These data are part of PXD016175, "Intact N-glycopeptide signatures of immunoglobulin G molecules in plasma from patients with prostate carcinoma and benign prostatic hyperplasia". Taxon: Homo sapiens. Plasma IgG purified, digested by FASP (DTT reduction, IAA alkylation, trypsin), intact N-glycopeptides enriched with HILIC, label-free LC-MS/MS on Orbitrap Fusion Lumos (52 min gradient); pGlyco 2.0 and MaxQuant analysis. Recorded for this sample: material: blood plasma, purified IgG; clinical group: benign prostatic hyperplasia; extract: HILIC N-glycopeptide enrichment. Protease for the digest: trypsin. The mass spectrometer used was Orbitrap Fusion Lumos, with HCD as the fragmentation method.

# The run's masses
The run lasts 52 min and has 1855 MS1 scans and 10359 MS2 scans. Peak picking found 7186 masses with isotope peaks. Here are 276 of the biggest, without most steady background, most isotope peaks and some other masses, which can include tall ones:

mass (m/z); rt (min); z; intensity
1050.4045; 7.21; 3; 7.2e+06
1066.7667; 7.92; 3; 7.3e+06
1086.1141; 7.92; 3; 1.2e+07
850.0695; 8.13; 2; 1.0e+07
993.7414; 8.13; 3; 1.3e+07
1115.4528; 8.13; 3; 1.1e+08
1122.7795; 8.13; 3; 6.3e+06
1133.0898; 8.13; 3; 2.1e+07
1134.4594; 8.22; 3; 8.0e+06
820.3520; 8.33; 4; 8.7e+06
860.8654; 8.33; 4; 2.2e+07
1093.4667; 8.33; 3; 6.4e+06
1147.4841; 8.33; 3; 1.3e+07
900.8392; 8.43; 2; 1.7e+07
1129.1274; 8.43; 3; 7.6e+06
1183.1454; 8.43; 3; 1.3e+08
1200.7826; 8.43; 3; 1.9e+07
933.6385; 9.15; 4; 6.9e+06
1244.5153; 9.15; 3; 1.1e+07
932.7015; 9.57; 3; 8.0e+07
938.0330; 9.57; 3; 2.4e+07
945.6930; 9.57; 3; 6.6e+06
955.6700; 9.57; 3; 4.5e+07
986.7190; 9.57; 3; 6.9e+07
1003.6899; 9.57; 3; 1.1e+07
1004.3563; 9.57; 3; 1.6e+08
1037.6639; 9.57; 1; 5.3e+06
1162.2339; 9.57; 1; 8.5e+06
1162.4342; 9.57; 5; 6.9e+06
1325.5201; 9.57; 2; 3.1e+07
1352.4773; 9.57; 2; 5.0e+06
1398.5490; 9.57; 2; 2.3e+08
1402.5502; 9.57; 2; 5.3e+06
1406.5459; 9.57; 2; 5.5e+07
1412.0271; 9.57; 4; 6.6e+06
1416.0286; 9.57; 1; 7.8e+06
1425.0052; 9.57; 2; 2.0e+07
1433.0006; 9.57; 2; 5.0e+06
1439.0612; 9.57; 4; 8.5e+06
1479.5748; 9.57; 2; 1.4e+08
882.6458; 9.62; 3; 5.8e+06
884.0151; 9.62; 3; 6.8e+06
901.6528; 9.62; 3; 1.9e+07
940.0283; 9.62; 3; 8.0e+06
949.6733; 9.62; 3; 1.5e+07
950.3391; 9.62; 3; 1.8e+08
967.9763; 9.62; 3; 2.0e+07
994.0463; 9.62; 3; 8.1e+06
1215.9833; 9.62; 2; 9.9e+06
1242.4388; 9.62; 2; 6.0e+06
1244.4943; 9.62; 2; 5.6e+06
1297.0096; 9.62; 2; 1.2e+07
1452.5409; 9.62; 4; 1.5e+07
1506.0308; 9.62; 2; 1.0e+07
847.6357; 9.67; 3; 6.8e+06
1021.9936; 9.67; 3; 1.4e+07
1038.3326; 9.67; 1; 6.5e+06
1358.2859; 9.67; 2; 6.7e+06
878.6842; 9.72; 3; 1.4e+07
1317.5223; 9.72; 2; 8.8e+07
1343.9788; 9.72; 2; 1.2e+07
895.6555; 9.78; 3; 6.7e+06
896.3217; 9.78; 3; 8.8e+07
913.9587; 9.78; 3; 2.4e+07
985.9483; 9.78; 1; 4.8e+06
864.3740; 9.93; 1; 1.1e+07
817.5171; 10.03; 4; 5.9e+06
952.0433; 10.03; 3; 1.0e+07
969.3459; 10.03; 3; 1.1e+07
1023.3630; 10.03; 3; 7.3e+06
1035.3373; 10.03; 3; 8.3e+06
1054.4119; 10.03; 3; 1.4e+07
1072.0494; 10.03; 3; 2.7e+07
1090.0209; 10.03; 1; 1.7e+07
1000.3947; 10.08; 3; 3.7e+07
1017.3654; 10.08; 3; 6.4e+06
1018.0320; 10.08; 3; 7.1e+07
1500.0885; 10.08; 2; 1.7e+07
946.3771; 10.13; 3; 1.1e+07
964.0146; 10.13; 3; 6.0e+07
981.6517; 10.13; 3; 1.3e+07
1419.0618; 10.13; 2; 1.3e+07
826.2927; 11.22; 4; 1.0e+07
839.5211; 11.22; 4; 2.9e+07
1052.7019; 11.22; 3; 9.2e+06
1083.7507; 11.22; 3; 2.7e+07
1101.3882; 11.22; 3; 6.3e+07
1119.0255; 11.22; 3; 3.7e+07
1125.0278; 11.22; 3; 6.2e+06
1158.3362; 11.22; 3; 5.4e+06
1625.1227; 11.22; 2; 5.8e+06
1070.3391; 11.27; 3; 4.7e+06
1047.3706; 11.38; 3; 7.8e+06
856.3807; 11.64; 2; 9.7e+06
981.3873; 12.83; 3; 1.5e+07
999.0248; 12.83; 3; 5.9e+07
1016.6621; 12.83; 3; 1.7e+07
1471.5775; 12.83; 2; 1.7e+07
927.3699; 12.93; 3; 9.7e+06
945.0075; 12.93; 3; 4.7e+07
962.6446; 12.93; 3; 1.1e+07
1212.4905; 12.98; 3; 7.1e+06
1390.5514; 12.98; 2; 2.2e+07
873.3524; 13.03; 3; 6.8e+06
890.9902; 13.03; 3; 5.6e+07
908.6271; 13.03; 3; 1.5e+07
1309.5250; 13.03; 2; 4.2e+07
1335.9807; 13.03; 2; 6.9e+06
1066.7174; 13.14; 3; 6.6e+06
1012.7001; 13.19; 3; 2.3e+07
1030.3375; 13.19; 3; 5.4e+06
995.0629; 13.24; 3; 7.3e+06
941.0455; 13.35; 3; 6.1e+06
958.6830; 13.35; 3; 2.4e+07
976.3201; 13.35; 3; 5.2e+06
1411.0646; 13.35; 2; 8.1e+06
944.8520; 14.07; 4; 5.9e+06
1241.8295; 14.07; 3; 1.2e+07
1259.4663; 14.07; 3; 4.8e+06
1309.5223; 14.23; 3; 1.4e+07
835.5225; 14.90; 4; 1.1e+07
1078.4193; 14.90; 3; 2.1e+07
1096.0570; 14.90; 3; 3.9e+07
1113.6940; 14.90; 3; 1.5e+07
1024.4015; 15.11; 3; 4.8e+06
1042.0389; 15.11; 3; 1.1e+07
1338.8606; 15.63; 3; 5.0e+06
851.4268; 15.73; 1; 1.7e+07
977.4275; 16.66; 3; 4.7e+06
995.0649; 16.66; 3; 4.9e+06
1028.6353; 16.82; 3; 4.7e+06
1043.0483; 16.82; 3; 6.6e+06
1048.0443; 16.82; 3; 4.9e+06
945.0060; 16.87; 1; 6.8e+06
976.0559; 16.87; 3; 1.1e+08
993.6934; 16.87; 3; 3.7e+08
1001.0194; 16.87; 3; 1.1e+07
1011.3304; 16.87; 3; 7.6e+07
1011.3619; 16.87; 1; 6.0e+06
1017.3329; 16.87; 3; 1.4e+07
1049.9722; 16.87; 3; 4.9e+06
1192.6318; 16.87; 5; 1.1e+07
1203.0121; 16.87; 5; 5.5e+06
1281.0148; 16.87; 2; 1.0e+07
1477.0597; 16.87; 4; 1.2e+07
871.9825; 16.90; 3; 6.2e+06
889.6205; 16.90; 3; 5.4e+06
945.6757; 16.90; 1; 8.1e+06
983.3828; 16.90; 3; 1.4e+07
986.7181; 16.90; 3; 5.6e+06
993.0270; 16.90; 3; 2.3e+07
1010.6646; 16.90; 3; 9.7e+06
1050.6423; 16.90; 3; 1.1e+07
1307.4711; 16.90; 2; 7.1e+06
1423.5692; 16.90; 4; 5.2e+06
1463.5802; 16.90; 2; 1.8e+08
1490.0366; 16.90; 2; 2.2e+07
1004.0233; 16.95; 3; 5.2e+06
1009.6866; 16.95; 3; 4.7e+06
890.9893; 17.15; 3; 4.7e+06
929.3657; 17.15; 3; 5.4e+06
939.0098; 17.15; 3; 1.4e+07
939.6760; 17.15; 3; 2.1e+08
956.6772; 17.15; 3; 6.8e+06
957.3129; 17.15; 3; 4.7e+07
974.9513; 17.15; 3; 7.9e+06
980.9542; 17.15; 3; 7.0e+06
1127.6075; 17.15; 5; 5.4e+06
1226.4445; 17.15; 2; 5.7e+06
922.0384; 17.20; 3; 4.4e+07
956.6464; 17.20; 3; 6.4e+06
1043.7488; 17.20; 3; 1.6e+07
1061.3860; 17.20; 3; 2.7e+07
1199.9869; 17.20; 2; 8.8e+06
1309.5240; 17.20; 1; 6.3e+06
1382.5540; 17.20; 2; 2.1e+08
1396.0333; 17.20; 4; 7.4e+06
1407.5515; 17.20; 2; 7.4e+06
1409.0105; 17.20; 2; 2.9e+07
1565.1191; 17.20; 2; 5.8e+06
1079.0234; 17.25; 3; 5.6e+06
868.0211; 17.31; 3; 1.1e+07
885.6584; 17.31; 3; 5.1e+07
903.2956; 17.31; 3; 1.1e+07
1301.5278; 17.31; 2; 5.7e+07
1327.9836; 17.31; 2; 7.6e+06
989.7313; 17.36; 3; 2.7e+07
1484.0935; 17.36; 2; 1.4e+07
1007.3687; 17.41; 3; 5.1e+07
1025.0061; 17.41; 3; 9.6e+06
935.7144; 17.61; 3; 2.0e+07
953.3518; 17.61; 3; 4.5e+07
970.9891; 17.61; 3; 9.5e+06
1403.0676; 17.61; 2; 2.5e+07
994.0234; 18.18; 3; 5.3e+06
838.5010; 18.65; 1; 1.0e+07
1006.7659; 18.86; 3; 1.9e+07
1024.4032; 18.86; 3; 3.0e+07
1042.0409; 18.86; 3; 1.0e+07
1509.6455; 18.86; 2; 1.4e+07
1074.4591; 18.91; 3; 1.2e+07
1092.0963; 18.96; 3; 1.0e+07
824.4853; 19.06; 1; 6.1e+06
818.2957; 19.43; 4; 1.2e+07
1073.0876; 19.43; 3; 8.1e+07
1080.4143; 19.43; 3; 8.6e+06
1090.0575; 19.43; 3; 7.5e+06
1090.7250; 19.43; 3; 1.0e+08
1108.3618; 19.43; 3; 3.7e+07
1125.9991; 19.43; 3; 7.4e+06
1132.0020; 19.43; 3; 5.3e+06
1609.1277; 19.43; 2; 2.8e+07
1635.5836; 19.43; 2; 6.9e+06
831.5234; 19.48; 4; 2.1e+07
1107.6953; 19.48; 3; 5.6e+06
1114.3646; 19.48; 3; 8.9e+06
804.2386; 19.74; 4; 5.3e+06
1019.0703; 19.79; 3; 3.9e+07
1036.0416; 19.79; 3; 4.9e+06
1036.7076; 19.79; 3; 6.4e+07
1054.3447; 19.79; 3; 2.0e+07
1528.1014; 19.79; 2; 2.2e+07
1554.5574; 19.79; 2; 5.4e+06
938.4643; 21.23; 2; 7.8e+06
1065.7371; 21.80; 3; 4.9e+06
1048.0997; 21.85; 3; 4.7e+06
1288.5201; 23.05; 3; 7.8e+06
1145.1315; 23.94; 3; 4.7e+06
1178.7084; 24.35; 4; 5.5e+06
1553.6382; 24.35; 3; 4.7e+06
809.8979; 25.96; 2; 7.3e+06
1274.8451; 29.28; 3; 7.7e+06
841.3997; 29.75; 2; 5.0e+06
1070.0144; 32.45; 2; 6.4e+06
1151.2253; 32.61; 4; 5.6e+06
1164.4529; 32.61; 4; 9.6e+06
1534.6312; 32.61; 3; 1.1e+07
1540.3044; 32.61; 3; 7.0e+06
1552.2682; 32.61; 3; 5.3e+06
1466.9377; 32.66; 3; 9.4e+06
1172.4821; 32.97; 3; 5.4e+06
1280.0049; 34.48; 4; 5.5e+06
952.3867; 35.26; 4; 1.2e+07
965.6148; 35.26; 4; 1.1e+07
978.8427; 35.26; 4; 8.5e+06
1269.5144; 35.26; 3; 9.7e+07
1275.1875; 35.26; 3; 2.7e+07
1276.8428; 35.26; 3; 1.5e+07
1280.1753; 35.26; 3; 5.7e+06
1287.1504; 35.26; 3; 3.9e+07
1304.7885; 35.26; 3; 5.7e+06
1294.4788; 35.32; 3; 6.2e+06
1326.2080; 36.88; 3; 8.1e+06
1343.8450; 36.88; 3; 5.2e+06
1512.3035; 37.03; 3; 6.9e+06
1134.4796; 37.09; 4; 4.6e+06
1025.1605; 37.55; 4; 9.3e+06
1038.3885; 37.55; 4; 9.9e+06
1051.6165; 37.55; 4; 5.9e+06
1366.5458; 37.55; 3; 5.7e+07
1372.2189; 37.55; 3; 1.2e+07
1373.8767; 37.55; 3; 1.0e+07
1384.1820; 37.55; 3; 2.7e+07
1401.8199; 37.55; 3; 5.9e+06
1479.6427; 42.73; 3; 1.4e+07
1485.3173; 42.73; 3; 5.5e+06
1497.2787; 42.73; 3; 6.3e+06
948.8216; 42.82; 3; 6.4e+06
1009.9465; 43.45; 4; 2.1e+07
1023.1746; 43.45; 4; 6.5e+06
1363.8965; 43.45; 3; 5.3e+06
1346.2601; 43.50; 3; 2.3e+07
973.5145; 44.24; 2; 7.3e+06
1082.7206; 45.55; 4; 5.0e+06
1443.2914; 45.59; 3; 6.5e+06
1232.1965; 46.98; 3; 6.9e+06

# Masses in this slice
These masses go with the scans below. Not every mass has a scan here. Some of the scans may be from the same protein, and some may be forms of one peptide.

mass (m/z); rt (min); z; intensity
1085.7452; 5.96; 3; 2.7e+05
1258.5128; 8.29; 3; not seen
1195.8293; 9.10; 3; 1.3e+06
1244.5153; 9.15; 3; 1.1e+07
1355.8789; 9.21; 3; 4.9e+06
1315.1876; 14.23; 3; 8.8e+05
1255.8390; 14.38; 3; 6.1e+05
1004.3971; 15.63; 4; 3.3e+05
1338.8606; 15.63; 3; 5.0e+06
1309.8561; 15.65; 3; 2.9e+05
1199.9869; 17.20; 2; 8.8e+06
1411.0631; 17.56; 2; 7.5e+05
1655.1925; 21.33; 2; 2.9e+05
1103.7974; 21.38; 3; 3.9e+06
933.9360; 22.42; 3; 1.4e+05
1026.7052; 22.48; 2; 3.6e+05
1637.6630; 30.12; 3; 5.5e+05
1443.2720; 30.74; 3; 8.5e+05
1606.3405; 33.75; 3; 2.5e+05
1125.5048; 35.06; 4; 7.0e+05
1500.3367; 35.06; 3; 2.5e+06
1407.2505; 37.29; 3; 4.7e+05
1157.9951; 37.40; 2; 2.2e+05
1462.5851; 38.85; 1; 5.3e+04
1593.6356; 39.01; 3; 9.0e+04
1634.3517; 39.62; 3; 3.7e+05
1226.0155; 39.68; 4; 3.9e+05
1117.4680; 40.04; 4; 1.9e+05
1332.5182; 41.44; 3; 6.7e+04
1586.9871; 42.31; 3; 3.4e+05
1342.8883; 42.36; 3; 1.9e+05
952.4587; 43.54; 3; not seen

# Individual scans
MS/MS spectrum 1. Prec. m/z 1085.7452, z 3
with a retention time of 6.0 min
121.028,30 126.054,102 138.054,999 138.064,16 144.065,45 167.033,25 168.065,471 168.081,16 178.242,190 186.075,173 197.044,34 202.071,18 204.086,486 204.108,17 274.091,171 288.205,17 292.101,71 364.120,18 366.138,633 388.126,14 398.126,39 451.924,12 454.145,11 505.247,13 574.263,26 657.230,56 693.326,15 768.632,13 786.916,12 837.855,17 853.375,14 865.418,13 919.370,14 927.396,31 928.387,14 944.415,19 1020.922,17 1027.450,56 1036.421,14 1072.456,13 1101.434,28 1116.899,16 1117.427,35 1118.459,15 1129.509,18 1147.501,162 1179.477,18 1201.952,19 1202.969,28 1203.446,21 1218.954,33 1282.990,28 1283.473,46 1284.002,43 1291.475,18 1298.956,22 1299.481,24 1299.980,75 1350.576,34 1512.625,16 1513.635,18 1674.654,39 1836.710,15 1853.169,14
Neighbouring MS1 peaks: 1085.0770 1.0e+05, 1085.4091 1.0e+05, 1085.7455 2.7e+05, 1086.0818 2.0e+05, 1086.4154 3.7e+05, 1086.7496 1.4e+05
Proposed peptide: HNSTGC[+57.0215]LR plus an N-glycan near 2310 Da; its composition is open, taking the precursor as the M+1 isotope peak (fairly confident, 90%)
From: Clusterin (CLU, P10909)
Explained peaks:
- 138.054: ox HexNAc fragment
- 366.138: ox HexHexNAc
- 204.086: ox HexNAc
- 168.065: ox HexNAc-2H2O
- 186.075: ox HexNAc-H2O
- 274.091: ox NeuAc-H2O
- 1147.501: Y1+
- 292.101: ox NeuAc
- 657.230: ox HexHexNAcNeuAc
- 144.065: ox HexNAc fragment
- 1350.576: Y2+
- 574.263: Y1++
- 1513.635: Y3+ iso1
- 837.855: Y4++
- 288.205: y_2+
- 1512.625: Y3+
- 693.326: y_6+
- 505.247: y_4+

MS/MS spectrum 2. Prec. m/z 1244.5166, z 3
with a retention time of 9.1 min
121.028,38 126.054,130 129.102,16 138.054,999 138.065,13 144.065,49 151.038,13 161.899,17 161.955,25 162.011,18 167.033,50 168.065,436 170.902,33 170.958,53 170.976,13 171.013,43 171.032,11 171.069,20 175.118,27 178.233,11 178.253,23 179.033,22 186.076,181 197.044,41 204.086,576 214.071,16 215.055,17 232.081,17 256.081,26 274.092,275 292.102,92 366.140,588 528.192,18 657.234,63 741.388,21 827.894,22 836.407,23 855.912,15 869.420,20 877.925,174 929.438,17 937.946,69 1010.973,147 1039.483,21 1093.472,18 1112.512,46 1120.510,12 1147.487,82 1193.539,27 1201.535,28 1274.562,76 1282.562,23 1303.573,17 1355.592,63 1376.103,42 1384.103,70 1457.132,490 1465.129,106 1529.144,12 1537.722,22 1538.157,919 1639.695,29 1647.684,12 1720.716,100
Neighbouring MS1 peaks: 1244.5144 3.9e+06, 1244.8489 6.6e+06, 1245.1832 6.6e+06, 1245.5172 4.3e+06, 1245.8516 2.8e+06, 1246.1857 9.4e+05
Proposed peptide: none found

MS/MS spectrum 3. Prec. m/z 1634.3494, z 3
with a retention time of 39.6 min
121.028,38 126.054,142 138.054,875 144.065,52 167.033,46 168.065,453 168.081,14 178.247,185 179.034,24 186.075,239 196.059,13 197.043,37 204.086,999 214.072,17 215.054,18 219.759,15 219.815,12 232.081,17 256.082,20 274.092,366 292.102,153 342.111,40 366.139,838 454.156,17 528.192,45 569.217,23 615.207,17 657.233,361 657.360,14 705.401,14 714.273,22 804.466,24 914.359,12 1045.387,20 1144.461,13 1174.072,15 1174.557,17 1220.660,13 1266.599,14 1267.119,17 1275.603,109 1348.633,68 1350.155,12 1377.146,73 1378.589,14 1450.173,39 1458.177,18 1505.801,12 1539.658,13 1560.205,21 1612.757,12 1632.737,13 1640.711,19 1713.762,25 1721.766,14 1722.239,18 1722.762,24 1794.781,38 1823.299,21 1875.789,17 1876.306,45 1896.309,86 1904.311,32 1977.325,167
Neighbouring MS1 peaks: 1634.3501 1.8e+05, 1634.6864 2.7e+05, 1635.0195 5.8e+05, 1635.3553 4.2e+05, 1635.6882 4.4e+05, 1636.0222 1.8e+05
Proposed peptide: LAGKPTHVN[+2553.9097]VSVVMAEVDGTC[+57.0215]Y (fairly confident, 90%)
From: Isoform 1 of Immunoglobulin heavy constant alpha 1 (IGHA1, P01876-1)
Explained peaks:
- 204.086: ox HexNAc
- 138.054: ox HexNAc fragment
- 366.139: ox HexHexNAc
- 168.065: ox HexNAc-2H2O
- 274.092: ox NeuAc-H2O
- 657.233: ox HexHexNAcNeuAc
- 186.075: ox HexNAc-H2O
- 292.102: ox NeuAc
- 1275.603: Y1++
- 1377.146: Y2++
- 1348.633: Y1+Fuc++
- 144.065: ox HexNAc fragment
- 528.192: ox Hex2HexNAc
- 342.111: y_2+
- 1450.173: Y2+Fuc++
- 804.466: b_8+
- 714.273: y_6+
- 1045.387: y_9+
- 1458.177: Y3++
- 615.207: y_5+
- 1174.072: Y0++
- 705.401: b_7+
- 1144.461: y_10+
- 914.359: y_8+

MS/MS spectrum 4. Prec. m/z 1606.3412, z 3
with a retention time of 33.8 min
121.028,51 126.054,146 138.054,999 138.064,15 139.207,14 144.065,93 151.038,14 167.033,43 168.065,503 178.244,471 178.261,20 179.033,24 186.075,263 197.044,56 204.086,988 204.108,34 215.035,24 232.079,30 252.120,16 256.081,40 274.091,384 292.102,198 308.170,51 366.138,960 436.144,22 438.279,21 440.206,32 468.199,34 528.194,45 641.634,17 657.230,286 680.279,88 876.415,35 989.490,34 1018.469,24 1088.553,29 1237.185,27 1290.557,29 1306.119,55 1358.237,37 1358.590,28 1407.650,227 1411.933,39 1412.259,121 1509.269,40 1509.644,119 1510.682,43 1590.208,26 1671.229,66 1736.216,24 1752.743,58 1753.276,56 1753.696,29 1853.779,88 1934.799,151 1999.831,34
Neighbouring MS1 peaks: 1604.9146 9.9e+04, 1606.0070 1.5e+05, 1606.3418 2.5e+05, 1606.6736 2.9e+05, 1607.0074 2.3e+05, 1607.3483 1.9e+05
Proposed peptide: LGHC[+57.0215]PDPVLVNGEFSSSGPVN[+2204.7724]VSDK selected as M+1 (fairly confident, 90%)
From: C4b-binding protein beta chain (C4BPB, P20851)
Explained peaks:
- 138.054: ox HexNAc fragment
- 204.086: ox HexNAc
- 366.138: ox HexHexNAc
- 168.065: ox HexNAc-2H2O
- 274.091: ox NeuAc-H2O
- 657.230: ox HexHexNAcNeuAc
- 186.075: ox HexNAc-H2O
- 1407.650: Y1++
- 292.102: ox NeuAc
- 144.065: ox HexNAc fragment
- 680.279: b_6+
- 1671.229: Y4++
- 1306.119: Y0++
- 308.170: b_3+
- 528.194: ox Hex2HexNAc
- 876.415: b_8+
- 989.490: b_9+
- 468.199: b_4+
- 440.206: a_4+
- 1088.553: b_10+
- 1590.208: Y3++

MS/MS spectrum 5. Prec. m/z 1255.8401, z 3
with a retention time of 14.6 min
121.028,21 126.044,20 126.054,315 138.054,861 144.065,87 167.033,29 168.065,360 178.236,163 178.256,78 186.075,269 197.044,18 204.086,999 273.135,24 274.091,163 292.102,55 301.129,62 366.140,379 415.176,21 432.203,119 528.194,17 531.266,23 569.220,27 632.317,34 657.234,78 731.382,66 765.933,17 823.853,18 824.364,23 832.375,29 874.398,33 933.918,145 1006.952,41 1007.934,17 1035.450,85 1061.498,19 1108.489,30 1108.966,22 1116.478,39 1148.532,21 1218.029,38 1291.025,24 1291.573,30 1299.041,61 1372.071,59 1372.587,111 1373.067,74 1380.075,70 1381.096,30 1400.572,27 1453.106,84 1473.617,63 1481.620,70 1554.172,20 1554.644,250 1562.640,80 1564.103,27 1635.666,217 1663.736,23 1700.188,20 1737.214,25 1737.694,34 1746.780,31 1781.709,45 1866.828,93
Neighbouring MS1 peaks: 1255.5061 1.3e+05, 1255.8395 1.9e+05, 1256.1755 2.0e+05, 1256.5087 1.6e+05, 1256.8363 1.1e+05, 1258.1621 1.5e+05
Proposed peptide: HYTN[+2100.7615]SSQDVTVPC[+57.0215]R selected as M+1 (fairly confident, 90%)
From: Immunoglobulin alpha-2 heavy chain (P0DOX2) (or a close relative)
Explained peaks:
- 204.086: ox HexNAc
- 138.054: ox HexNAc fragment
- 366.140: ox HexHexNAc
- 168.065: ox HexNAc-2H2O
- 186.075: ox HexNAc-H2O
- 274.091: ox NeuAc-H2O
- 933.918: Y1++
- 432.203: y_3+
- 1866.828: Y1+
- 144.065: ox HexNAc fragment
- 1035.450: Y2++
- 657.234: ox HexHexNAcNeuAc
- 731.382: y_6+
- 301.129: b_2+
- 292.102: ox NeuAc
- 1006.952: Y1+Fuc++
- 632.317: y_5+
- 1108.489: Y2+Fuc++
- 832.375: Y0++
- 273.135: a_2+
- 1663.736: Y0+
- 531.266: y_4+
- 1148.532: y_10+
- 415.176: y_3-NH3+
- 1061.498: y_9+
- 528.194: ox Hex2HexNAc

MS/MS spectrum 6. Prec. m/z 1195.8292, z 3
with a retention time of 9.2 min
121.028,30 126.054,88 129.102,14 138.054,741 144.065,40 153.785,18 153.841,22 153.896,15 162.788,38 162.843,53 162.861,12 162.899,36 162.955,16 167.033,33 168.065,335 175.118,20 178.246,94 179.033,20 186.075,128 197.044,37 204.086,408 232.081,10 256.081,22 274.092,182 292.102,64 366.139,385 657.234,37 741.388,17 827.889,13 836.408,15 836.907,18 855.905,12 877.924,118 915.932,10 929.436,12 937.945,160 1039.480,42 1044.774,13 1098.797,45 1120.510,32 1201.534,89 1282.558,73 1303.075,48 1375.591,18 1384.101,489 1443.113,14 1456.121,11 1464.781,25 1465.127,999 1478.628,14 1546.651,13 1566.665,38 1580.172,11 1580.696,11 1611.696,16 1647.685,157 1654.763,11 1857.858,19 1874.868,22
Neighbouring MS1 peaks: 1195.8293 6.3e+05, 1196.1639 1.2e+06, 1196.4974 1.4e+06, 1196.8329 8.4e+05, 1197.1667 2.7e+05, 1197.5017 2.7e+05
Proposed peptide: unidentified

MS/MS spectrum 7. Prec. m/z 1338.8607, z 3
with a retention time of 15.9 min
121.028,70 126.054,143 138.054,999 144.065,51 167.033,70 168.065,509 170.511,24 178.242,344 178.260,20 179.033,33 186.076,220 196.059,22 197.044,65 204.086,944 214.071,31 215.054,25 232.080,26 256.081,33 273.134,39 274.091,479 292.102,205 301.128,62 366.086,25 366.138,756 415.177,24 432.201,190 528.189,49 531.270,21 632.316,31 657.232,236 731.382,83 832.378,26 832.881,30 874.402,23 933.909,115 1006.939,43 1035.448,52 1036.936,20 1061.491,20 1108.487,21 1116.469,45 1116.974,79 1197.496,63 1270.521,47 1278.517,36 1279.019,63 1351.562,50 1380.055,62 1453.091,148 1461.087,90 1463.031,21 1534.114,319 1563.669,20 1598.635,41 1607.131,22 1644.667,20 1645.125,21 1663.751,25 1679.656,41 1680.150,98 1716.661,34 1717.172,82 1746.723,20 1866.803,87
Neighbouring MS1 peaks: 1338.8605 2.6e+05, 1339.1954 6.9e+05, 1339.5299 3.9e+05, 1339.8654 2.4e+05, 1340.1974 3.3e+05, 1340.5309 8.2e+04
Proposed peptide: HYTN[+2350.8304]SSQDVTVPC[+57.0215]R (fairly confident, 90%)
From: Immunoglobulin alpha-2 heavy chain (P0DOX2) (or a close relative)
Explained peaks:
- 138.054: ox HexNAc fragment
- 204.086: ox HexNAc
- 366.138: ox HexHexNAc
- 168.065: ox HexNAc-2H2O
- 274.091: ox NeuAc-H2O
- 657.232: ox HexHexNAcNeuAc
- 186.076: ox HexNAc-H2O
- 292.102: ox NeuAc
- 432.201: y_3+
- 933.909: Y1++
- 731.382: y_6+
- 1197.496: Y4++
- 301.128: b_2+
- 1035.448: Y2++
- 144.065: ox HexNAc fragment
- 528.189: ox Hex2HexNAc
- 1006.939: Y1+Fuc++
- 273.134: a_2+
- 632.316: y_5+
- 832.881: Y0++ iso1
- 832.378: Y0++
- 1663.751: Y0+
- 415.177: y_3-NH3+
- 1108.487: Y2+Fuc++
- 531.270: y_4+
- 1061.491: y_9+

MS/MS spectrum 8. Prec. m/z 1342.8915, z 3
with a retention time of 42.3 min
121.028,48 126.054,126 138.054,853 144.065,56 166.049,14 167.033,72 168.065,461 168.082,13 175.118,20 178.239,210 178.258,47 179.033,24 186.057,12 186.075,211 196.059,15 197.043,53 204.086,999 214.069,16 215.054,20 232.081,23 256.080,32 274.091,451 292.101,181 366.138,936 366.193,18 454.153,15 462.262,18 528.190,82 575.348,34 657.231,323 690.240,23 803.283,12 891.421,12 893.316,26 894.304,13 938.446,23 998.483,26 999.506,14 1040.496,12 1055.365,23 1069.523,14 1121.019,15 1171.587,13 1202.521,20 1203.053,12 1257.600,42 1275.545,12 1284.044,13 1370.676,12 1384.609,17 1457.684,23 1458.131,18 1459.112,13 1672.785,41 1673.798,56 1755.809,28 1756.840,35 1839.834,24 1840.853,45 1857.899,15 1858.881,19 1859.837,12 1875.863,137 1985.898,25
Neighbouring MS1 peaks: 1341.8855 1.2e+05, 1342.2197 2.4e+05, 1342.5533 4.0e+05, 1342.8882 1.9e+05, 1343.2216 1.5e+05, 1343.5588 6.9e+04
Proposed peptide: NTSISTAYMELSSLR carrying about 2353 Da of N-glycan of unsettled composition, taking the precursor as the M+1 isotope peak (fairly confident, 90%)
From: Immunoglobulin heavy variable 1-8 (IGHV1-8, P0DP01)
Explained peaks:
- 204.086: ox HexNAc
- 366.138: ox HexHexNAc
- 138.054: ox HexNAc fragment
- 168.065: ox HexNAc-2H2O
- 186.075: ox HexNAc-H2O
- 1875.863: Y1+
- 528.190: ox Hex2HexNAc
- 144.065: ox HexNAc fragment
- 1257.600: y_11+
- 575.348: y_5+
- 998.483: y_8+
- 938.446: Y1++
- 175.118: y_1+
- 462.262: y_4+
- 1121.019: Y3++
- 1069.523: y_9+
- 1370.676: y_12+

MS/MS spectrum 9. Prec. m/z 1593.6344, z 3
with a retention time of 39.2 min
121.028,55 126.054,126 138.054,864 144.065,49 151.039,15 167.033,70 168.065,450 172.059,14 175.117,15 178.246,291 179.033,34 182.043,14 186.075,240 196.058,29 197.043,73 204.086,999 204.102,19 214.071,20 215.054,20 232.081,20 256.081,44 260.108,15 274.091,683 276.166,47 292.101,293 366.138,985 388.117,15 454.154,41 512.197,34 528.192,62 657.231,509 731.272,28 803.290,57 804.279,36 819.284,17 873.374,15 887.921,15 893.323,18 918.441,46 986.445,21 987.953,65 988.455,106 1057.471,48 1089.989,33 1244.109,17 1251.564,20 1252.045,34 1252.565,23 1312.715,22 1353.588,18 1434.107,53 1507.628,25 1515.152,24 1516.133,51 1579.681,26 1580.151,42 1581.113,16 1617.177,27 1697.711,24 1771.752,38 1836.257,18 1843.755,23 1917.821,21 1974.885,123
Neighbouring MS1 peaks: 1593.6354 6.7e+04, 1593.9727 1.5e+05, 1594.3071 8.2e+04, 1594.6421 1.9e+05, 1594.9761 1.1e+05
Proposed peptide: VC[+57.0215]QDC[+57.0215]PLLAPLN[+3007.0580]DTR (fairly confident, 90%)
From: Alpha-2-HS-glycoprotein (AHSG, P02765)
Explained peaks:
- 204.086: ox HexNAc
- 366.138: ox HexHexNAc
- 138.054: ox HexNAc fragment
- 274.091: ox NeuAc-H2O
- 657.231: ox HexHexNAcNeuAc
- 168.065: ox HexNAc-2H2O
- 292.101: ox NeuAc
- 186.075: ox HexNAc-H2O
- 988.455: Y1++ iso1
- 987.953: Y1++
- 528.192: ox Hex2HexNAc
- 144.065: ox HexNAc fragment
- 1057.471: b_9+
- 276.166: y_2+
- 512.197: ox HexHexNAcFuc
- 986.445: b_8+
- 1251.564: Y4++
- 873.374: b_7+
- 260.108: b_2+
- 175.117: y_1+

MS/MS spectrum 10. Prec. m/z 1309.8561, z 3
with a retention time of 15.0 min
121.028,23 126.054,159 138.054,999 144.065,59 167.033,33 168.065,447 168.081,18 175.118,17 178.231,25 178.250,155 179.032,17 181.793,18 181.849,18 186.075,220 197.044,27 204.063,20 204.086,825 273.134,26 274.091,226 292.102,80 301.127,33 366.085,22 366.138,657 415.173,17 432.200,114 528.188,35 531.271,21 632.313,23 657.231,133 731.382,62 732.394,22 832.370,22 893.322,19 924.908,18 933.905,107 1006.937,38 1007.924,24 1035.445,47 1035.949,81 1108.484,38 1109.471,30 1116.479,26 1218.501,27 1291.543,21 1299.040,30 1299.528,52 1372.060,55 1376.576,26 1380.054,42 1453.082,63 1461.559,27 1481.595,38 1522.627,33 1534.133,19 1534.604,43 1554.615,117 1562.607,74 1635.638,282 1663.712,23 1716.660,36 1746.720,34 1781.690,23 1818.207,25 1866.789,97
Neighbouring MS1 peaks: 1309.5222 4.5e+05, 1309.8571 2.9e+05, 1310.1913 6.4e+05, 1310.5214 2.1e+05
Proposed peptide: HYTN[+2262.8143]SSQDVTVPC[+57.0215]R selected as M+1 (fairly confident, 90%)
From: Immunoglobulin alpha-2 heavy chain (P0DOX2) (or a close relative)
Explained peaks:
- 138.054: ox HexNAc fragment
- 204.086: ox HexNAc
- 366.138: ox HexHexNAc
- 168.065: ox HexNAc-2H2O
- 274.091: ox NeuAc-H2O
- 186.075: ox HexNAc-H2O
- 657.231: ox HexHexNAcNeuAc
- 432.200: y_3+
- 933.905: Y1++
- 1035.949: Y2++ iso1
- 292.102: ox NeuAc
- 731.382: y_6+
- 144.065: ox HexNAc fragment
- 1035.445: Y2++
- 1006.937: Y1+Fuc++
- 1108.484: Y2+Fuc++
- 528.188: ox Hex2HexNAc
- 301.127: b_2+
- 273.134: a_2+
- 632.313: y_5+
- 832.370: Y0++
- 531.271: y_4+
- 168.081: y_2++
- 175.118: y_1+
- 415.173: y_3-NH3+

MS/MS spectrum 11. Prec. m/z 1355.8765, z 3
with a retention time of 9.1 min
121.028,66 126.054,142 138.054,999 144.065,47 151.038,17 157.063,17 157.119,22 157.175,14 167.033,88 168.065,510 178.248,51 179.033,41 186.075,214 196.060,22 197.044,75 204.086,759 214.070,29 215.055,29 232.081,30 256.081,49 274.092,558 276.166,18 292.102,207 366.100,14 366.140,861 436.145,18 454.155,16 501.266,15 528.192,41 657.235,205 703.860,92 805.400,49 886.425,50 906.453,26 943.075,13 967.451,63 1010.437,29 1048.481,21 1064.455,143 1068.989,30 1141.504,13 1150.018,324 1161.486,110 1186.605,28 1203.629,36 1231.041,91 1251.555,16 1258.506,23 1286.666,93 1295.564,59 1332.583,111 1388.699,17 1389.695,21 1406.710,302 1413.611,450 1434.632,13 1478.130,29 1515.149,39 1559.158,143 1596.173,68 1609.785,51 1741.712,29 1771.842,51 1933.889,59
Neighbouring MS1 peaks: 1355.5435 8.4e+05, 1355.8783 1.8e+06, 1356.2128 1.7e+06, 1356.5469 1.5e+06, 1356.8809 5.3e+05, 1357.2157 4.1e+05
Proposed peptide: KKEDALN[+2861.0001]ETR selected as M+1 (fairly confident, 90%)
From: Clusterin (CLU, P10909)
Explained peaks:
- 138.054: ox HexNAc fragment
- 366.140: ox HexHexNAc
- 204.086: ox HexNAc
- 274.092: ox NeuAc-H2O
- 168.065: ox HexNAc-2H2O
- 1406.710: Y1+
- 186.075: ox HexNAc-H2O
- 292.102: ox NeuAc
- 657.235: ox HexHexNAcNeuAc
- 703.860: Y1++
- 967.451: Y4++
- 1933.889: Y4+
- 1771.842: Y3+
- 1609.785: Y2+
- 886.425: Y3++
- 805.400: Y2++
- 144.065: ox HexNAc fragment
- 528.192: ox Hex2HexNAc
- 1203.629: Y0+
- 1048.481: Y5++
- 276.166: y_2+
- 501.266: b_4+

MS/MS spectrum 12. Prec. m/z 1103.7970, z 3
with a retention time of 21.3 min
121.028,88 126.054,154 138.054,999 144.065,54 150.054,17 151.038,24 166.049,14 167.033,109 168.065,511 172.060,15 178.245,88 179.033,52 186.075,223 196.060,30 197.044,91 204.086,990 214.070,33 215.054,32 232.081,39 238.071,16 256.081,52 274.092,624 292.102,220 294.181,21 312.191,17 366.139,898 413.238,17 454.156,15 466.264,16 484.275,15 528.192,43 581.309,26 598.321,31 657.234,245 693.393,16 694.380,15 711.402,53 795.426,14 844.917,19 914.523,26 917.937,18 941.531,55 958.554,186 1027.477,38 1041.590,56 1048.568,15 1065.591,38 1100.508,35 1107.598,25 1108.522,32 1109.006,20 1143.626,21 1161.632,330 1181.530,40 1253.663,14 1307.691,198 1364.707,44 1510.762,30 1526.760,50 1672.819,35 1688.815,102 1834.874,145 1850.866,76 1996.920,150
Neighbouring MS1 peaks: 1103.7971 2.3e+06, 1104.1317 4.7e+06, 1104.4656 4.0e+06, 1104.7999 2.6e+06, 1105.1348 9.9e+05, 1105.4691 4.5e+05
Proposed peptide: TPLTAN[+2350.8304]ITK (fairly confident, 90%)
From: Immunoglobulin alpha-2 heavy chain (P0DOX2) (or a close relative)
Explained peaks:
- 138.054: ox HexNAc fragment
- 204.086: ox HexNAc
- 366.139: ox HexHexNAc
- 274.092: ox NeuAc-H2O
- 168.065: ox HexNAc-2H2O
- 1161.632: Y1+
- 657.234: ox HexHexNAcNeuAc
- 186.075: ox HexNAc-H2O
- 292.102: ox NeuAc
- 1307.691: Y1+Fuc+
- 958.554: Y0+
- 1688.815: Y4+
- 1850.866: Y5+
- 144.065: ox HexNAc fragment
- 711.402: b_7+
- 1526.760: Y3+
- 1364.707: Y2+
- 528.192: ox Hex2HexNAc
- 598.321: b_6+
- 1510.762: Y2+Fuc+
- 294.181: b_3-H2O+
- 844.917: Y4++
- 413.238: b_4+
- 312.191: b_3+
- 693.393: b_7-H2O+
- 466.264: b_5-H2O+
- 694.380: b_7-NH3+
- 484.275: b_5+
- 795.426: b_8-NH3+

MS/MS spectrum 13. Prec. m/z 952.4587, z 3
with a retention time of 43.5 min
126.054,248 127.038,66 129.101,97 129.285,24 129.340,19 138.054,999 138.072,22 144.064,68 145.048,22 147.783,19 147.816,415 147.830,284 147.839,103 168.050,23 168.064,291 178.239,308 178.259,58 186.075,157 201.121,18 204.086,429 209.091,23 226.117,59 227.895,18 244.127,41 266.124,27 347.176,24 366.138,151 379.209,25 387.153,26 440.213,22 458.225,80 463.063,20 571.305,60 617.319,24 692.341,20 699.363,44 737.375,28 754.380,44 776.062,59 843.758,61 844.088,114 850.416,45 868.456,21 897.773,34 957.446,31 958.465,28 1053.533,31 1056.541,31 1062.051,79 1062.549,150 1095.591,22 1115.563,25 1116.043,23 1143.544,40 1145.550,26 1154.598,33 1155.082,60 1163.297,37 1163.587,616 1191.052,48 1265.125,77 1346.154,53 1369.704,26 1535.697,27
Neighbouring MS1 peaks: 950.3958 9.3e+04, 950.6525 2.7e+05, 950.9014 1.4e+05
Proposed peptide: VDKDLQSLEDILHQVEN[+730.2644]K selected as M+2 (fairly confident, 90%)
From: Fibrinogen gamma chain (FGG, P02679)
Explained peaks:
- 138.054: ox HexNAc fragment
- 1163.587: Y1++
- 204.086: ox HexNAc
- 168.064: ox HexNAc-2H2O
- 186.075: ox HexNAc-H2O
- 366.138: ox HexHexNAc
- 1062.549: Y0++ iso1
- 844.088: Y2+++ iso1
- 129.101: y_1-H2O+
- 458.225: b_4+
- 1062.051: Y0++
- 1265.125: Y2++
- 144.064: ox HexNAc fragment
- 843.758: Y2+++
- 571.305: b_5+
- 776.062: Y1+++
- 1346.154: Y3++
- 699.363: b_6+
- 754.380: y_6+
- 244.127: y_2-NH3+
- 1143.544: b_10+
- 897.773: Y3+++
- 266.124: int. HQ
- 1369.704: b_12+
- 379.209: int. LHQ
- 617.319: y_5+
- 1095.591: y_9+
- 440.213: b_4-H2O+
- 201.121: int. SL

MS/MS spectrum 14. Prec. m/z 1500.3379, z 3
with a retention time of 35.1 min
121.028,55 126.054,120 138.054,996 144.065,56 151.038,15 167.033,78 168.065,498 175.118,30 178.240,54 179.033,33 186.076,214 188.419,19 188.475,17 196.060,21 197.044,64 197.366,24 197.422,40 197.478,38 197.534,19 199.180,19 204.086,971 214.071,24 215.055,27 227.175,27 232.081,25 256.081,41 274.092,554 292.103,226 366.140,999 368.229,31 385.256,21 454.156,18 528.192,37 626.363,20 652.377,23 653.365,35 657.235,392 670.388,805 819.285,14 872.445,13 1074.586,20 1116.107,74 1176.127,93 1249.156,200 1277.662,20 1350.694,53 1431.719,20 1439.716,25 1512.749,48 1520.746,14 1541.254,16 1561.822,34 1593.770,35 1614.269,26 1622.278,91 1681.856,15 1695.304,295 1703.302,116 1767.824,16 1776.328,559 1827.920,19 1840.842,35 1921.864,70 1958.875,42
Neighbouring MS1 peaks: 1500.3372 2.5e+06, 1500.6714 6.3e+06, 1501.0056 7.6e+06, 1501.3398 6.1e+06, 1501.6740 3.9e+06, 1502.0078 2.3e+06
Proposed peptide: IIVPLNNREN[+2350.8304]ISDPTSPLR (fairly confident, 90%)
From: Immunoglobulin J chain (JCHAIN, P01591)
Explained peaks:
- 366.140: ox HexHexNAc
- 138.054: ox HexNAc fragment
- 204.086: ox HexNAc
- 670.388: y_6+
- 274.092: ox NeuAc-H2O
- 168.065: ox HexNAc-2H2O
- 657.235: ox HexHexNAcNeuAc
- 292.103: ox NeuAc
- 186.076: ox HexNAc-H2O
- 1249.156: Y1+Fuc++
- 1176.127: Y1++
- 144.065: ox HexNAc fragment
- 1350.694: Y2+Fuc++
- 528.192: ox Hex2HexNAc
- 653.365: y_6-NH3+
- 368.229: y_3-NH3+
- 175.118: y_1+
- 227.175: b_2+
- 1439.716: Y4++
- 652.377: y_6-H2O+
- 385.256: y_3+
- 1277.662: Y2++
- 1074.586: Y0++
- 199.180: a_2+
- 1520.746: Y5++
- 872.445: y_8+

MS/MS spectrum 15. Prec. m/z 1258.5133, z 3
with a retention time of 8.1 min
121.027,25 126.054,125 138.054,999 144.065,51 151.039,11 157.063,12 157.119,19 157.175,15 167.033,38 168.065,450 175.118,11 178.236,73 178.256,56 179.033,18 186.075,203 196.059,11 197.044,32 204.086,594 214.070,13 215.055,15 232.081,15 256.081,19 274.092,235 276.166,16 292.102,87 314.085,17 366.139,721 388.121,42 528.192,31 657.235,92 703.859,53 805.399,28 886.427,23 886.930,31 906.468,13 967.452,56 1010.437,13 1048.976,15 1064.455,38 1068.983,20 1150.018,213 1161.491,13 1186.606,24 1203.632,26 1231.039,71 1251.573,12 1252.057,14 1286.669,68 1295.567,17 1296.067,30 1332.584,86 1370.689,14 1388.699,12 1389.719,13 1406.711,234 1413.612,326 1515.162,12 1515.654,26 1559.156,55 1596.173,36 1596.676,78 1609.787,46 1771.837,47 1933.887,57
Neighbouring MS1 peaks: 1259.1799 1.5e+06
Proposed peptide: KKEDALN[+2569.9046]ETR (fairly confident, 90%)
From: Clusterin (CLU, P10909)
Explained peaks:
- 138.054: ox HexNAc fragment
- 366.139: ox HexHexNAc
- 204.086: ox HexNAc
- 168.065: ox HexNAc-2H2O
- 274.092: ox NeuAc-H2O
- 1406.711: Y1+
- 186.075: ox HexNAc-H2O
- 657.235: ox HexHexNAcNeuAc
- 292.102: ox NeuAc
- 1933.887: Y4+
- 967.452: Y4++
- 703.859: Y1++
- 144.065: ox HexNAc fragment
- 1771.837: Y3+
- 1609.787: Y2+
- 528.192: ox Hex2HexNAc
- 886.930: Y3++ iso1
- 805.399: Y2++
- 1203.632: Y0+
- 886.427: Y3++
- 276.166: y_2+
- 175.118: y_1+

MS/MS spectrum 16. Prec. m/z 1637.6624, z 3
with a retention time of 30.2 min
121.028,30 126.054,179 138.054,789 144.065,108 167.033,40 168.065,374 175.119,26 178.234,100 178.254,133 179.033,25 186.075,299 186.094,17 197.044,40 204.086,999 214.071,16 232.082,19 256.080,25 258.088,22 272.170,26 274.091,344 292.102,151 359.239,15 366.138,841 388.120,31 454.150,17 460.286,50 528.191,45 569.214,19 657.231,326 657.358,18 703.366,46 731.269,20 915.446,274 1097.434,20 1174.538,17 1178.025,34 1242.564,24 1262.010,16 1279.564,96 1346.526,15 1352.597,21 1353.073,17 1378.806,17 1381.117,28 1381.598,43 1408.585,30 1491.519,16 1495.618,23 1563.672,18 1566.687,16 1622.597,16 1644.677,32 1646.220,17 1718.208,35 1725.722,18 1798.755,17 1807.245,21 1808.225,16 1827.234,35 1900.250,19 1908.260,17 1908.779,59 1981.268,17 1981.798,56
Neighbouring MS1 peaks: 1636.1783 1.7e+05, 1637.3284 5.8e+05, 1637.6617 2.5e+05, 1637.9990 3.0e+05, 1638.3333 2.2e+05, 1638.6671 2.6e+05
Proposed peptide: GLTFQQN[+2553.9097]ASSM[+15.9949]C[+57.0215]VPDQDTAIR selected as M+2 (fairly confident, 90%)
From: Immunoglobulin heavy constant mu (IGHM, P01871) (or a close relative)
Explained peaks:
- 204.086: ox HexNAc
- 366.138: ox HexHexNAc
- 138.054: ox HexNAc fragment
- 168.065: ox HexNAc-2H2O
- 274.091: ox NeuAc-H2O
- 657.231: ox HexHexNAcNeuAc
- 186.075: ox HexNAc-H2O
- 915.446: y_8+
- 292.102: ox NeuAc
- 144.065: ox HexNAc fragment
- 1279.564: Y1++
- 460.286: y_4+
- 703.366: y_6+
- 528.191: ox Hex2HexNAc
- 1178.025: Y0++
- 1381.117: Y2++
- 175.119: y_1+
- 1352.597: Y1+Fuc++
- 1174.538: y_10+
- 1566.687: y_14+
- 359.239: y_3+

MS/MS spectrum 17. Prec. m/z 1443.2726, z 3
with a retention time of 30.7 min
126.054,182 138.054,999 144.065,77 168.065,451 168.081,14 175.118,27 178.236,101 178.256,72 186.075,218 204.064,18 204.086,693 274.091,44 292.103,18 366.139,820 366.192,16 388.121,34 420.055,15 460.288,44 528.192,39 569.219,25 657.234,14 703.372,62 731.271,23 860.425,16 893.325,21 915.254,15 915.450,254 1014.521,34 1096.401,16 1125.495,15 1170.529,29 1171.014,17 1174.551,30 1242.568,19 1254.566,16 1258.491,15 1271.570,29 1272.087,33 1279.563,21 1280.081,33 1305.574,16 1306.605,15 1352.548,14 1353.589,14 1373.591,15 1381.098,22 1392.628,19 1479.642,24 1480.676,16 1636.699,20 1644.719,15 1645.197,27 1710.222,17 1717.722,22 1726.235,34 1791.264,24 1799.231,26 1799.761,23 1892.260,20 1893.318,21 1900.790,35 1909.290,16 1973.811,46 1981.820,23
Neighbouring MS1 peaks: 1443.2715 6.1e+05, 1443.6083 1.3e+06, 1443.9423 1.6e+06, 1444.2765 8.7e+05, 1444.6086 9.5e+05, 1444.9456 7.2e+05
Proposed peptide: unknown

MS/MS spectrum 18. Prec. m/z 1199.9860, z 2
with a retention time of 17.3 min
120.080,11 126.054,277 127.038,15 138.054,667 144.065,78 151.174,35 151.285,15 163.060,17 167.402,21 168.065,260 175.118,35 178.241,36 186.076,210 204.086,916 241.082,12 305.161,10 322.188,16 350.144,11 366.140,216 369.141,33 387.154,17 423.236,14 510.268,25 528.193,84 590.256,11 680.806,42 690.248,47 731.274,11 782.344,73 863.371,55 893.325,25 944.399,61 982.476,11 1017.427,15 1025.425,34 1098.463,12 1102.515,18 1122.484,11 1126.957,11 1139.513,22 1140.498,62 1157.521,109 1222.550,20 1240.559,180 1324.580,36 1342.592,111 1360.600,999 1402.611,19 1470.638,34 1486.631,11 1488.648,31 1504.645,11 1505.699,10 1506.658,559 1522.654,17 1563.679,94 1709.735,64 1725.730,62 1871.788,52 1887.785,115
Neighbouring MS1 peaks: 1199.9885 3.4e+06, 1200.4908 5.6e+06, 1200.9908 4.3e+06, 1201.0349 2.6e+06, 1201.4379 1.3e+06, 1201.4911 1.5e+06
Proposed peptide: EEQFN[+1241.4545]STFR (fairly confident, 90%)
From: Immunoglobulin heavy constant gamma 2 (IGHG2, P01859)
Explained peaks:
- 1360.600: Y1+
- 204.086: ox HexNAc
- 138.054: ox HexNAc fragment
- 1506.658: Y1+Fuc+
- 168.065: ox HexNAc-2H2O
- 366.140: ox HexHexNAc
- 186.076: ox HexNAc-H2O
- 1887.785: Y4+
- 1157.521: Y0+
- 1563.679: Y2+
- 528.193: ox Hex2HexNAc
- 144.065: ox HexNAc fragment
- 782.344: Y2++
- 1709.735: Y2+Fuc+
- 1725.730: Y3+
- 944.399: Y4++
- 863.371: Y3++
- 680.806: Y1++
- 175.118: y_1+
- 1025.425: Y5++
- 369.141: b_3-H2O+
- 510.268: y_4+
- 387.154: b_3+
- 322.188: y_2+
- 423.236: y_3+
- 241.082: b_2-H2O+
- 120.080: immonium F
- 305.161: y_2-NH3+

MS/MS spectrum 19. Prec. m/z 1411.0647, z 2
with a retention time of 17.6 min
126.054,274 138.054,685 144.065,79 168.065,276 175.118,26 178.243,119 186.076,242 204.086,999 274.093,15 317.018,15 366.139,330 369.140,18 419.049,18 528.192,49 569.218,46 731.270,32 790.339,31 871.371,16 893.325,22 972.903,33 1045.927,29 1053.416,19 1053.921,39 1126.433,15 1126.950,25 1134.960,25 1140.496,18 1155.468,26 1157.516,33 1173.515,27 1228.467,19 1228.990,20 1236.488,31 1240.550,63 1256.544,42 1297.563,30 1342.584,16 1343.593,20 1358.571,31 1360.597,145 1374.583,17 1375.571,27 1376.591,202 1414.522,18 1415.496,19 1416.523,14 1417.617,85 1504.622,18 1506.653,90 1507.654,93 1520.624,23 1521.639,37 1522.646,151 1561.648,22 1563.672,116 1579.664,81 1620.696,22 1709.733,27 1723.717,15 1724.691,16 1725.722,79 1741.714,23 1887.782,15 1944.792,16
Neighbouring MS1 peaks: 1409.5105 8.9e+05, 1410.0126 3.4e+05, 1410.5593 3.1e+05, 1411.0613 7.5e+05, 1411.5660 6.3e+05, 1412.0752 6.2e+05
Proposed peptide: no peptide assigned

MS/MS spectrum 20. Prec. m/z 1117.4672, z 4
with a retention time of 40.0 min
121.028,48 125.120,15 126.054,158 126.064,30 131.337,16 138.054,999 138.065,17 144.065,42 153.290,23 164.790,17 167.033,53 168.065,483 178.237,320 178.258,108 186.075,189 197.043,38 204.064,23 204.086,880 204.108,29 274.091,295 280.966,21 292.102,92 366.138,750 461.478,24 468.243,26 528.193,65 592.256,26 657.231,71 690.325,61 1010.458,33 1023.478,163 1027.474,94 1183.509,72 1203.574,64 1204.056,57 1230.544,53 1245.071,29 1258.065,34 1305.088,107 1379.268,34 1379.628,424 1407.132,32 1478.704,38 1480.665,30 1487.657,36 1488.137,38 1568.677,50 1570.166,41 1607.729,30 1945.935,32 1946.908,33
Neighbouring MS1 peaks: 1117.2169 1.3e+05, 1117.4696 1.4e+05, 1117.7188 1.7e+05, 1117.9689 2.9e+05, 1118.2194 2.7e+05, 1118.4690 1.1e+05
Proposed peptide: NVSC[+57.0215]PQLEVPVC[+57.0215]PSGFQLSC[+57.0215]K, glycosylated (about 2061 Da of glycan, composition uncertain) (fairly confident, 90%)
From: von Willebrand factor (VWF, P04275)
Explained peaks:
- 138.054: ox HexNAc fragment
- 204.086: ox HexNAc
- 366.138: ox HexHexNAc
- 168.065: ox HexNAc-2H2O
- 1379.628: y_12+
- 186.075: ox HexNAc-H2O
- 1023.478: y_9+
- 1305.088: Y1++
- 1027.474: b_9+
- 1183.509: y_10+
- 528.193: ox Hex2HexNAc
- 1203.574: Y0++
- 690.325: y_12++
- 1568.677: Y4++
- 144.065: ox HexNAc fragment
- 1478.704: y_13+
- 1487.657: Y3++
- 1010.458: b_9-NH3+
- 1945.935: y_17+
- 1607.729: y_14+
- 1480.665: b_13+
- 468.243: int. PQLE
- 592.256: y_10++

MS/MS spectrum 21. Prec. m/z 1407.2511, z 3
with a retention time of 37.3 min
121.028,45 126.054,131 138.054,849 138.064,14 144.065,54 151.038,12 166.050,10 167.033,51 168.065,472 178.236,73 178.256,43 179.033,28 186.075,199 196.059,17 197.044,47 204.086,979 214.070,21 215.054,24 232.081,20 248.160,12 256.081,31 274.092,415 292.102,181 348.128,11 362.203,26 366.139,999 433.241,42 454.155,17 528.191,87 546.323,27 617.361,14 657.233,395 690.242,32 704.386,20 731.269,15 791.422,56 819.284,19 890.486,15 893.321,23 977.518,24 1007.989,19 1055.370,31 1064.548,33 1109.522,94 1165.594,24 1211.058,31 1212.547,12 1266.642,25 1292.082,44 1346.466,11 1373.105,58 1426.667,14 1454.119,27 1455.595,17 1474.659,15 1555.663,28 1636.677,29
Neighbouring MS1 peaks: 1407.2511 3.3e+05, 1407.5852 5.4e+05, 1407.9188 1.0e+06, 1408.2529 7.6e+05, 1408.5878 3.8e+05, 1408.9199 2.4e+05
Proposed peptide: VIDFN[+2204.7724]C[+57.0215]TTSSVSSALANTK (fairly confident, 90%)
From: Histidine-rich glycoprotein (HRG, P04196)
Explained peaks:
- 366.139: ox HexHexNAc
- 204.086: ox HexNAc
- 138.054: ox HexNAc fragment
- 168.065: ox HexNAc-2H2O
- 274.092: ox NeuAc-H2O
- 657.233: ox HexHexNAcNeuAc
- 186.075: ox HexNAc-H2O
- 292.102: ox NeuAc
- 1109.522: Y1++
- 528.191: ox Hex2HexNAc
- 1373.105: Y4++
- 791.422: y_8+
- 144.065: ox HexNAc fragment
- 1292.082: Y3++
- 433.241: y_4+
- 1064.548: y_11+
- 1211.058: Y2++
- 546.323: y_5+
- 362.203: y_3+
- 1266.642: y_13+
- 977.518: y_10+
- 1165.594: y_12+
- 704.386: y_7+
- 1007.989: Y0++
- 890.486: y_9+
- 617.361: y_6+
- 1426.667: y_14+
- 248.160: y_2+

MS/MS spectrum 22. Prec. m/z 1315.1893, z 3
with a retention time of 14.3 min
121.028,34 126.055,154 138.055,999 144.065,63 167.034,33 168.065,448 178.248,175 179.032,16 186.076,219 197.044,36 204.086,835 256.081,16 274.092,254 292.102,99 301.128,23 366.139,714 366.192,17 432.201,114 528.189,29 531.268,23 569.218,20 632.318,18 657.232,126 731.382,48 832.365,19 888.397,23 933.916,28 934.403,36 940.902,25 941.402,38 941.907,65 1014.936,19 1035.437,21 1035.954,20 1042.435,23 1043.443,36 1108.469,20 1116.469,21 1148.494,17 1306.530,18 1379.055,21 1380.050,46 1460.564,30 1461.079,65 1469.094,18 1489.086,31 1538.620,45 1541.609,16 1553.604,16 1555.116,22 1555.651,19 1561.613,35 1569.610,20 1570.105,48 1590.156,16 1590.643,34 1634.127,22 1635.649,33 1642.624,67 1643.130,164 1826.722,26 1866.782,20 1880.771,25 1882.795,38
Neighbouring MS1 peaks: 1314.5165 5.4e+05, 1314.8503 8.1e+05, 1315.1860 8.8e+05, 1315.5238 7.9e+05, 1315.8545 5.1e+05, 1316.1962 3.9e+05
Proposed peptide: HYTN[+2278.8092]SSQDVTVPC[+57.0215]R selected as M+1 (fairly confident, 90%)
From: Immunoglobulin alpha-2 heavy chain (P0DOX2) (or a close relative)
Explained peaks:
- 138.055: ox HexNAc fragment
- 204.086: ox HexNAc
- 366.139: ox HexHexNAc
- 168.065: ox HexNAc-2H2O
- 274.092: ox NeuAc-H2O
- 186.076: ox HexNAc-H2O
- 657.232: ox HexHexNAcNeuAc
- 432.201: y_3+
- 292.102: ox NeuAc
- 144.065: ox HexNAc fragment
- 731.382: y_6+
- 528.189: ox Hex2HexNAc
- 933.916: Y1++
- 301.128: b_2+
- 531.268: y_4+
- 1116.469: b_10-NH3+
- 832.365: Y0++
- 632.318: y_5+
- 366.192: y_6++

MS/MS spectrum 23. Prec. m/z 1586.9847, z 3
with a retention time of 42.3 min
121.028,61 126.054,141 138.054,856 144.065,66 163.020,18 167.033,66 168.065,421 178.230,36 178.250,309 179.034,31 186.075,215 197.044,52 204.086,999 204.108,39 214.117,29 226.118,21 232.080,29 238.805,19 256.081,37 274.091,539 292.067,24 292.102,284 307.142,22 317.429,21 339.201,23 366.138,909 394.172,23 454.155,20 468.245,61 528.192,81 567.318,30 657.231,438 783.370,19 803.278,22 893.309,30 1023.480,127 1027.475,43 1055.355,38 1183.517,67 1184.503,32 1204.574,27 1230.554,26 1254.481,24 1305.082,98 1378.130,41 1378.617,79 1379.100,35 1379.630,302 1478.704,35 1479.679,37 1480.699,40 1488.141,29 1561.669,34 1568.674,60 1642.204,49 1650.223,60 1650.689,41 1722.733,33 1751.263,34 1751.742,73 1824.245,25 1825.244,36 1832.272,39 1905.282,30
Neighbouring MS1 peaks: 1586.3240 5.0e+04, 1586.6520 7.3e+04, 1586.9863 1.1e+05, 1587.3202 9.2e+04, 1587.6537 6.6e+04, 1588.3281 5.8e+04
Proposed peptide: N[+2350.8304]VSC[+57.0215]PQLEVPVC[+57.0215]PSGFQLSC[+57.0215]K selected as M+2 (fairly confident, 90%)
From: von Willebrand factor (VWF, P04275)
Explained peaks:
- 204.086: ox HexNAc
- 366.138: ox HexHexNAc
- 138.054: ox HexNAc fragment
- 274.091: ox NeuAc-H2O
- 657.231: ox HexHexNAcNeuAc
- 168.065: ox HexNAc-2H2O
- 1379.630: y_12+
- 292.102: ox NeuAc
- 186.075: ox HexNAc-H2O
- 1023.480: y_9+
- 1305.082: Y1++
- 528.192: ox Hex2HexNAc
- 1183.517: y_10+
- 144.065: ox HexNAc fragment
- 1568.674: Y4++
- 1027.475: b_9+
- 1378.130: Y1+Fuc++
- 1480.699: b_13+
- 1479.679: Y2+Fuc++
- 1478.704: y_13+
- 214.117: b_2+
- 339.201: int. PQL
- 394.172: y_3+
- 307.142: y_2+
- 226.118: int. PQ

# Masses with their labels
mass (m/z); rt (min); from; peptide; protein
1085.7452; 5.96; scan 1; HNSTGC[+57.0215]LR plus an N-glycan near 2310 Da; its composition is open, taking the precursor as the M+1 isotope peak; CLU
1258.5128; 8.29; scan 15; KKEDALN[+2569.9046]ETR; CLU
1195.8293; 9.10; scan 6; unknown; -
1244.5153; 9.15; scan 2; unknown; -
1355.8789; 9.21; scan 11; KKEDALN[+2861.0001]ETR selected as M+1; CLU
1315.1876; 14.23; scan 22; HYTN[+2278.8092]SSQDVTVPC[+57.0215]R selected as M+1; Immunoglobulin alpha-2 heavy chain (P0DOX2) (or a close relative)
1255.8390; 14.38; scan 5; HYTN[+2100.7615]SSQDVTVPC[+57.0215]R selected as M+1; Immunoglobulin alpha-2 heavy chain (P0DOX2) (or a close relative)
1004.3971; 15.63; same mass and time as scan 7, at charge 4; HYTN[+2350.8304]SSQDVTVPC[+57.0215]R; Immunoglobulin alpha-2 heavy chain (P0DOX2) (or a close relative)
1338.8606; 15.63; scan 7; HYTN[+2350.8304]SSQDVTVPC[+57.0215]R; Immunoglobulin alpha-2 heavy chain (P0DOX2) (or a close relative)
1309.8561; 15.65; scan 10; HYTN[+2262.8143]SSQDVTVPC[+57.0215]R selected as M+1; Immunoglobulin alpha-2 heavy chain (P0DOX2) (or a close relative)
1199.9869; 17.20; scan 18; EEQFN[+1241.4545]STFR; IGHG2
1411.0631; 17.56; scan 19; unknown; -
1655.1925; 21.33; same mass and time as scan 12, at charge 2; TPLTAN[+2350.8304]ITK; Immunoglobulin alpha-2 heavy chain (P0DOX2) (or a close relative)
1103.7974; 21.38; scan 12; TPLTAN[+2350.8304]ITK; Immunoglobulin alpha-2 heavy chain (P0DOX2) (or a close relative)
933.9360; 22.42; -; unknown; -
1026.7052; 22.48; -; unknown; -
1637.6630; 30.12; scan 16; GLTFQQN[+2553.9097]ASSM[+15.9949]C[+57.0215]VPDQDTAIR selected as M+2; IGHM (or a close relative)
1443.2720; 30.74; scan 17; unknown; -
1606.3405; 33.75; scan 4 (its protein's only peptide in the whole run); LGHC[+57.0215]PDPVLVNGEFSSSGPVN[+2204.7724]VSDK selected as M+1; C4BPB (rests on one peptide)
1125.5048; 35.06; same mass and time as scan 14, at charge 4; IIVPLNNREN[+2350.8304]ISDPTSPLR; JCHAIN
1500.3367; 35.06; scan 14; IIVPLNNREN[+2350.8304]ISDPTSPLR; JCHAIN
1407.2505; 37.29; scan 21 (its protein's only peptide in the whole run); VIDFN[+2204.7724]C[+57.0215]TTSSVSSALANTK; HRG (rests on one peptide)
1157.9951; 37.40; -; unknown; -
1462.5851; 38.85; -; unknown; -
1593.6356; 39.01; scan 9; VC[+57.0215]QDC[+57.0215]PLLAPLN[+3007.0580]DTR; AHSG
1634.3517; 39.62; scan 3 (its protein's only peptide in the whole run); LAGKPTHVN[+2553.9097]VSVVMAEVDGTC[+57.0215]Y; IGHA1 (rests on one peptide)
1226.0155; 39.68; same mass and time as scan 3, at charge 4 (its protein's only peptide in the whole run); LAGKPTHVN[+2553.9097]VSVVMAEVDGTC[+57.0215]Y; IGHA1 (rests on one peptide)
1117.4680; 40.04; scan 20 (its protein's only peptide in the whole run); NVSC[+57.0215]PQLEVPVC[+57.0215]PSGFQLSC[+57.0215]K, glycosylated (about 2061 Da of glycan, composition uncertain); VWF (rests on one peptide)
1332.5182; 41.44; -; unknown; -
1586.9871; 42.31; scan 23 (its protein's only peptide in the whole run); N[+2350.8304]VSC[+57.0215]PQLEVPVC[+57.0215]PSGFQLSC[+57.0215]K selected as M+2; VWF (rests on one peptide)
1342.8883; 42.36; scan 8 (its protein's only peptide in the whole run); NTSISTAYMELSSLR, glycosylated (about 2353 Da of glycan, composition uncertain), taking the precursor as the M+1 isotope peak; IGHV1-8 (rests on one peptide)
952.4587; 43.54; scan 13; VDKDLQSLEDILHQVEN[+730.2644]K selected as M+2; FGG

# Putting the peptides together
- Scans 1, 11 and 15: 2 peptides of Clusterin (CLU, P10909). These scans cover residues 80-89 and 290-297 of its 449 residues.
- Scans 5, 7, 10, 12 and 22: 2 peptides of Immunoglobulin alpha-2 heavy chain (P0DOX2). These scans cover residues 204-217 and 315-323 of its 455 residues. Each could also come from a close relative.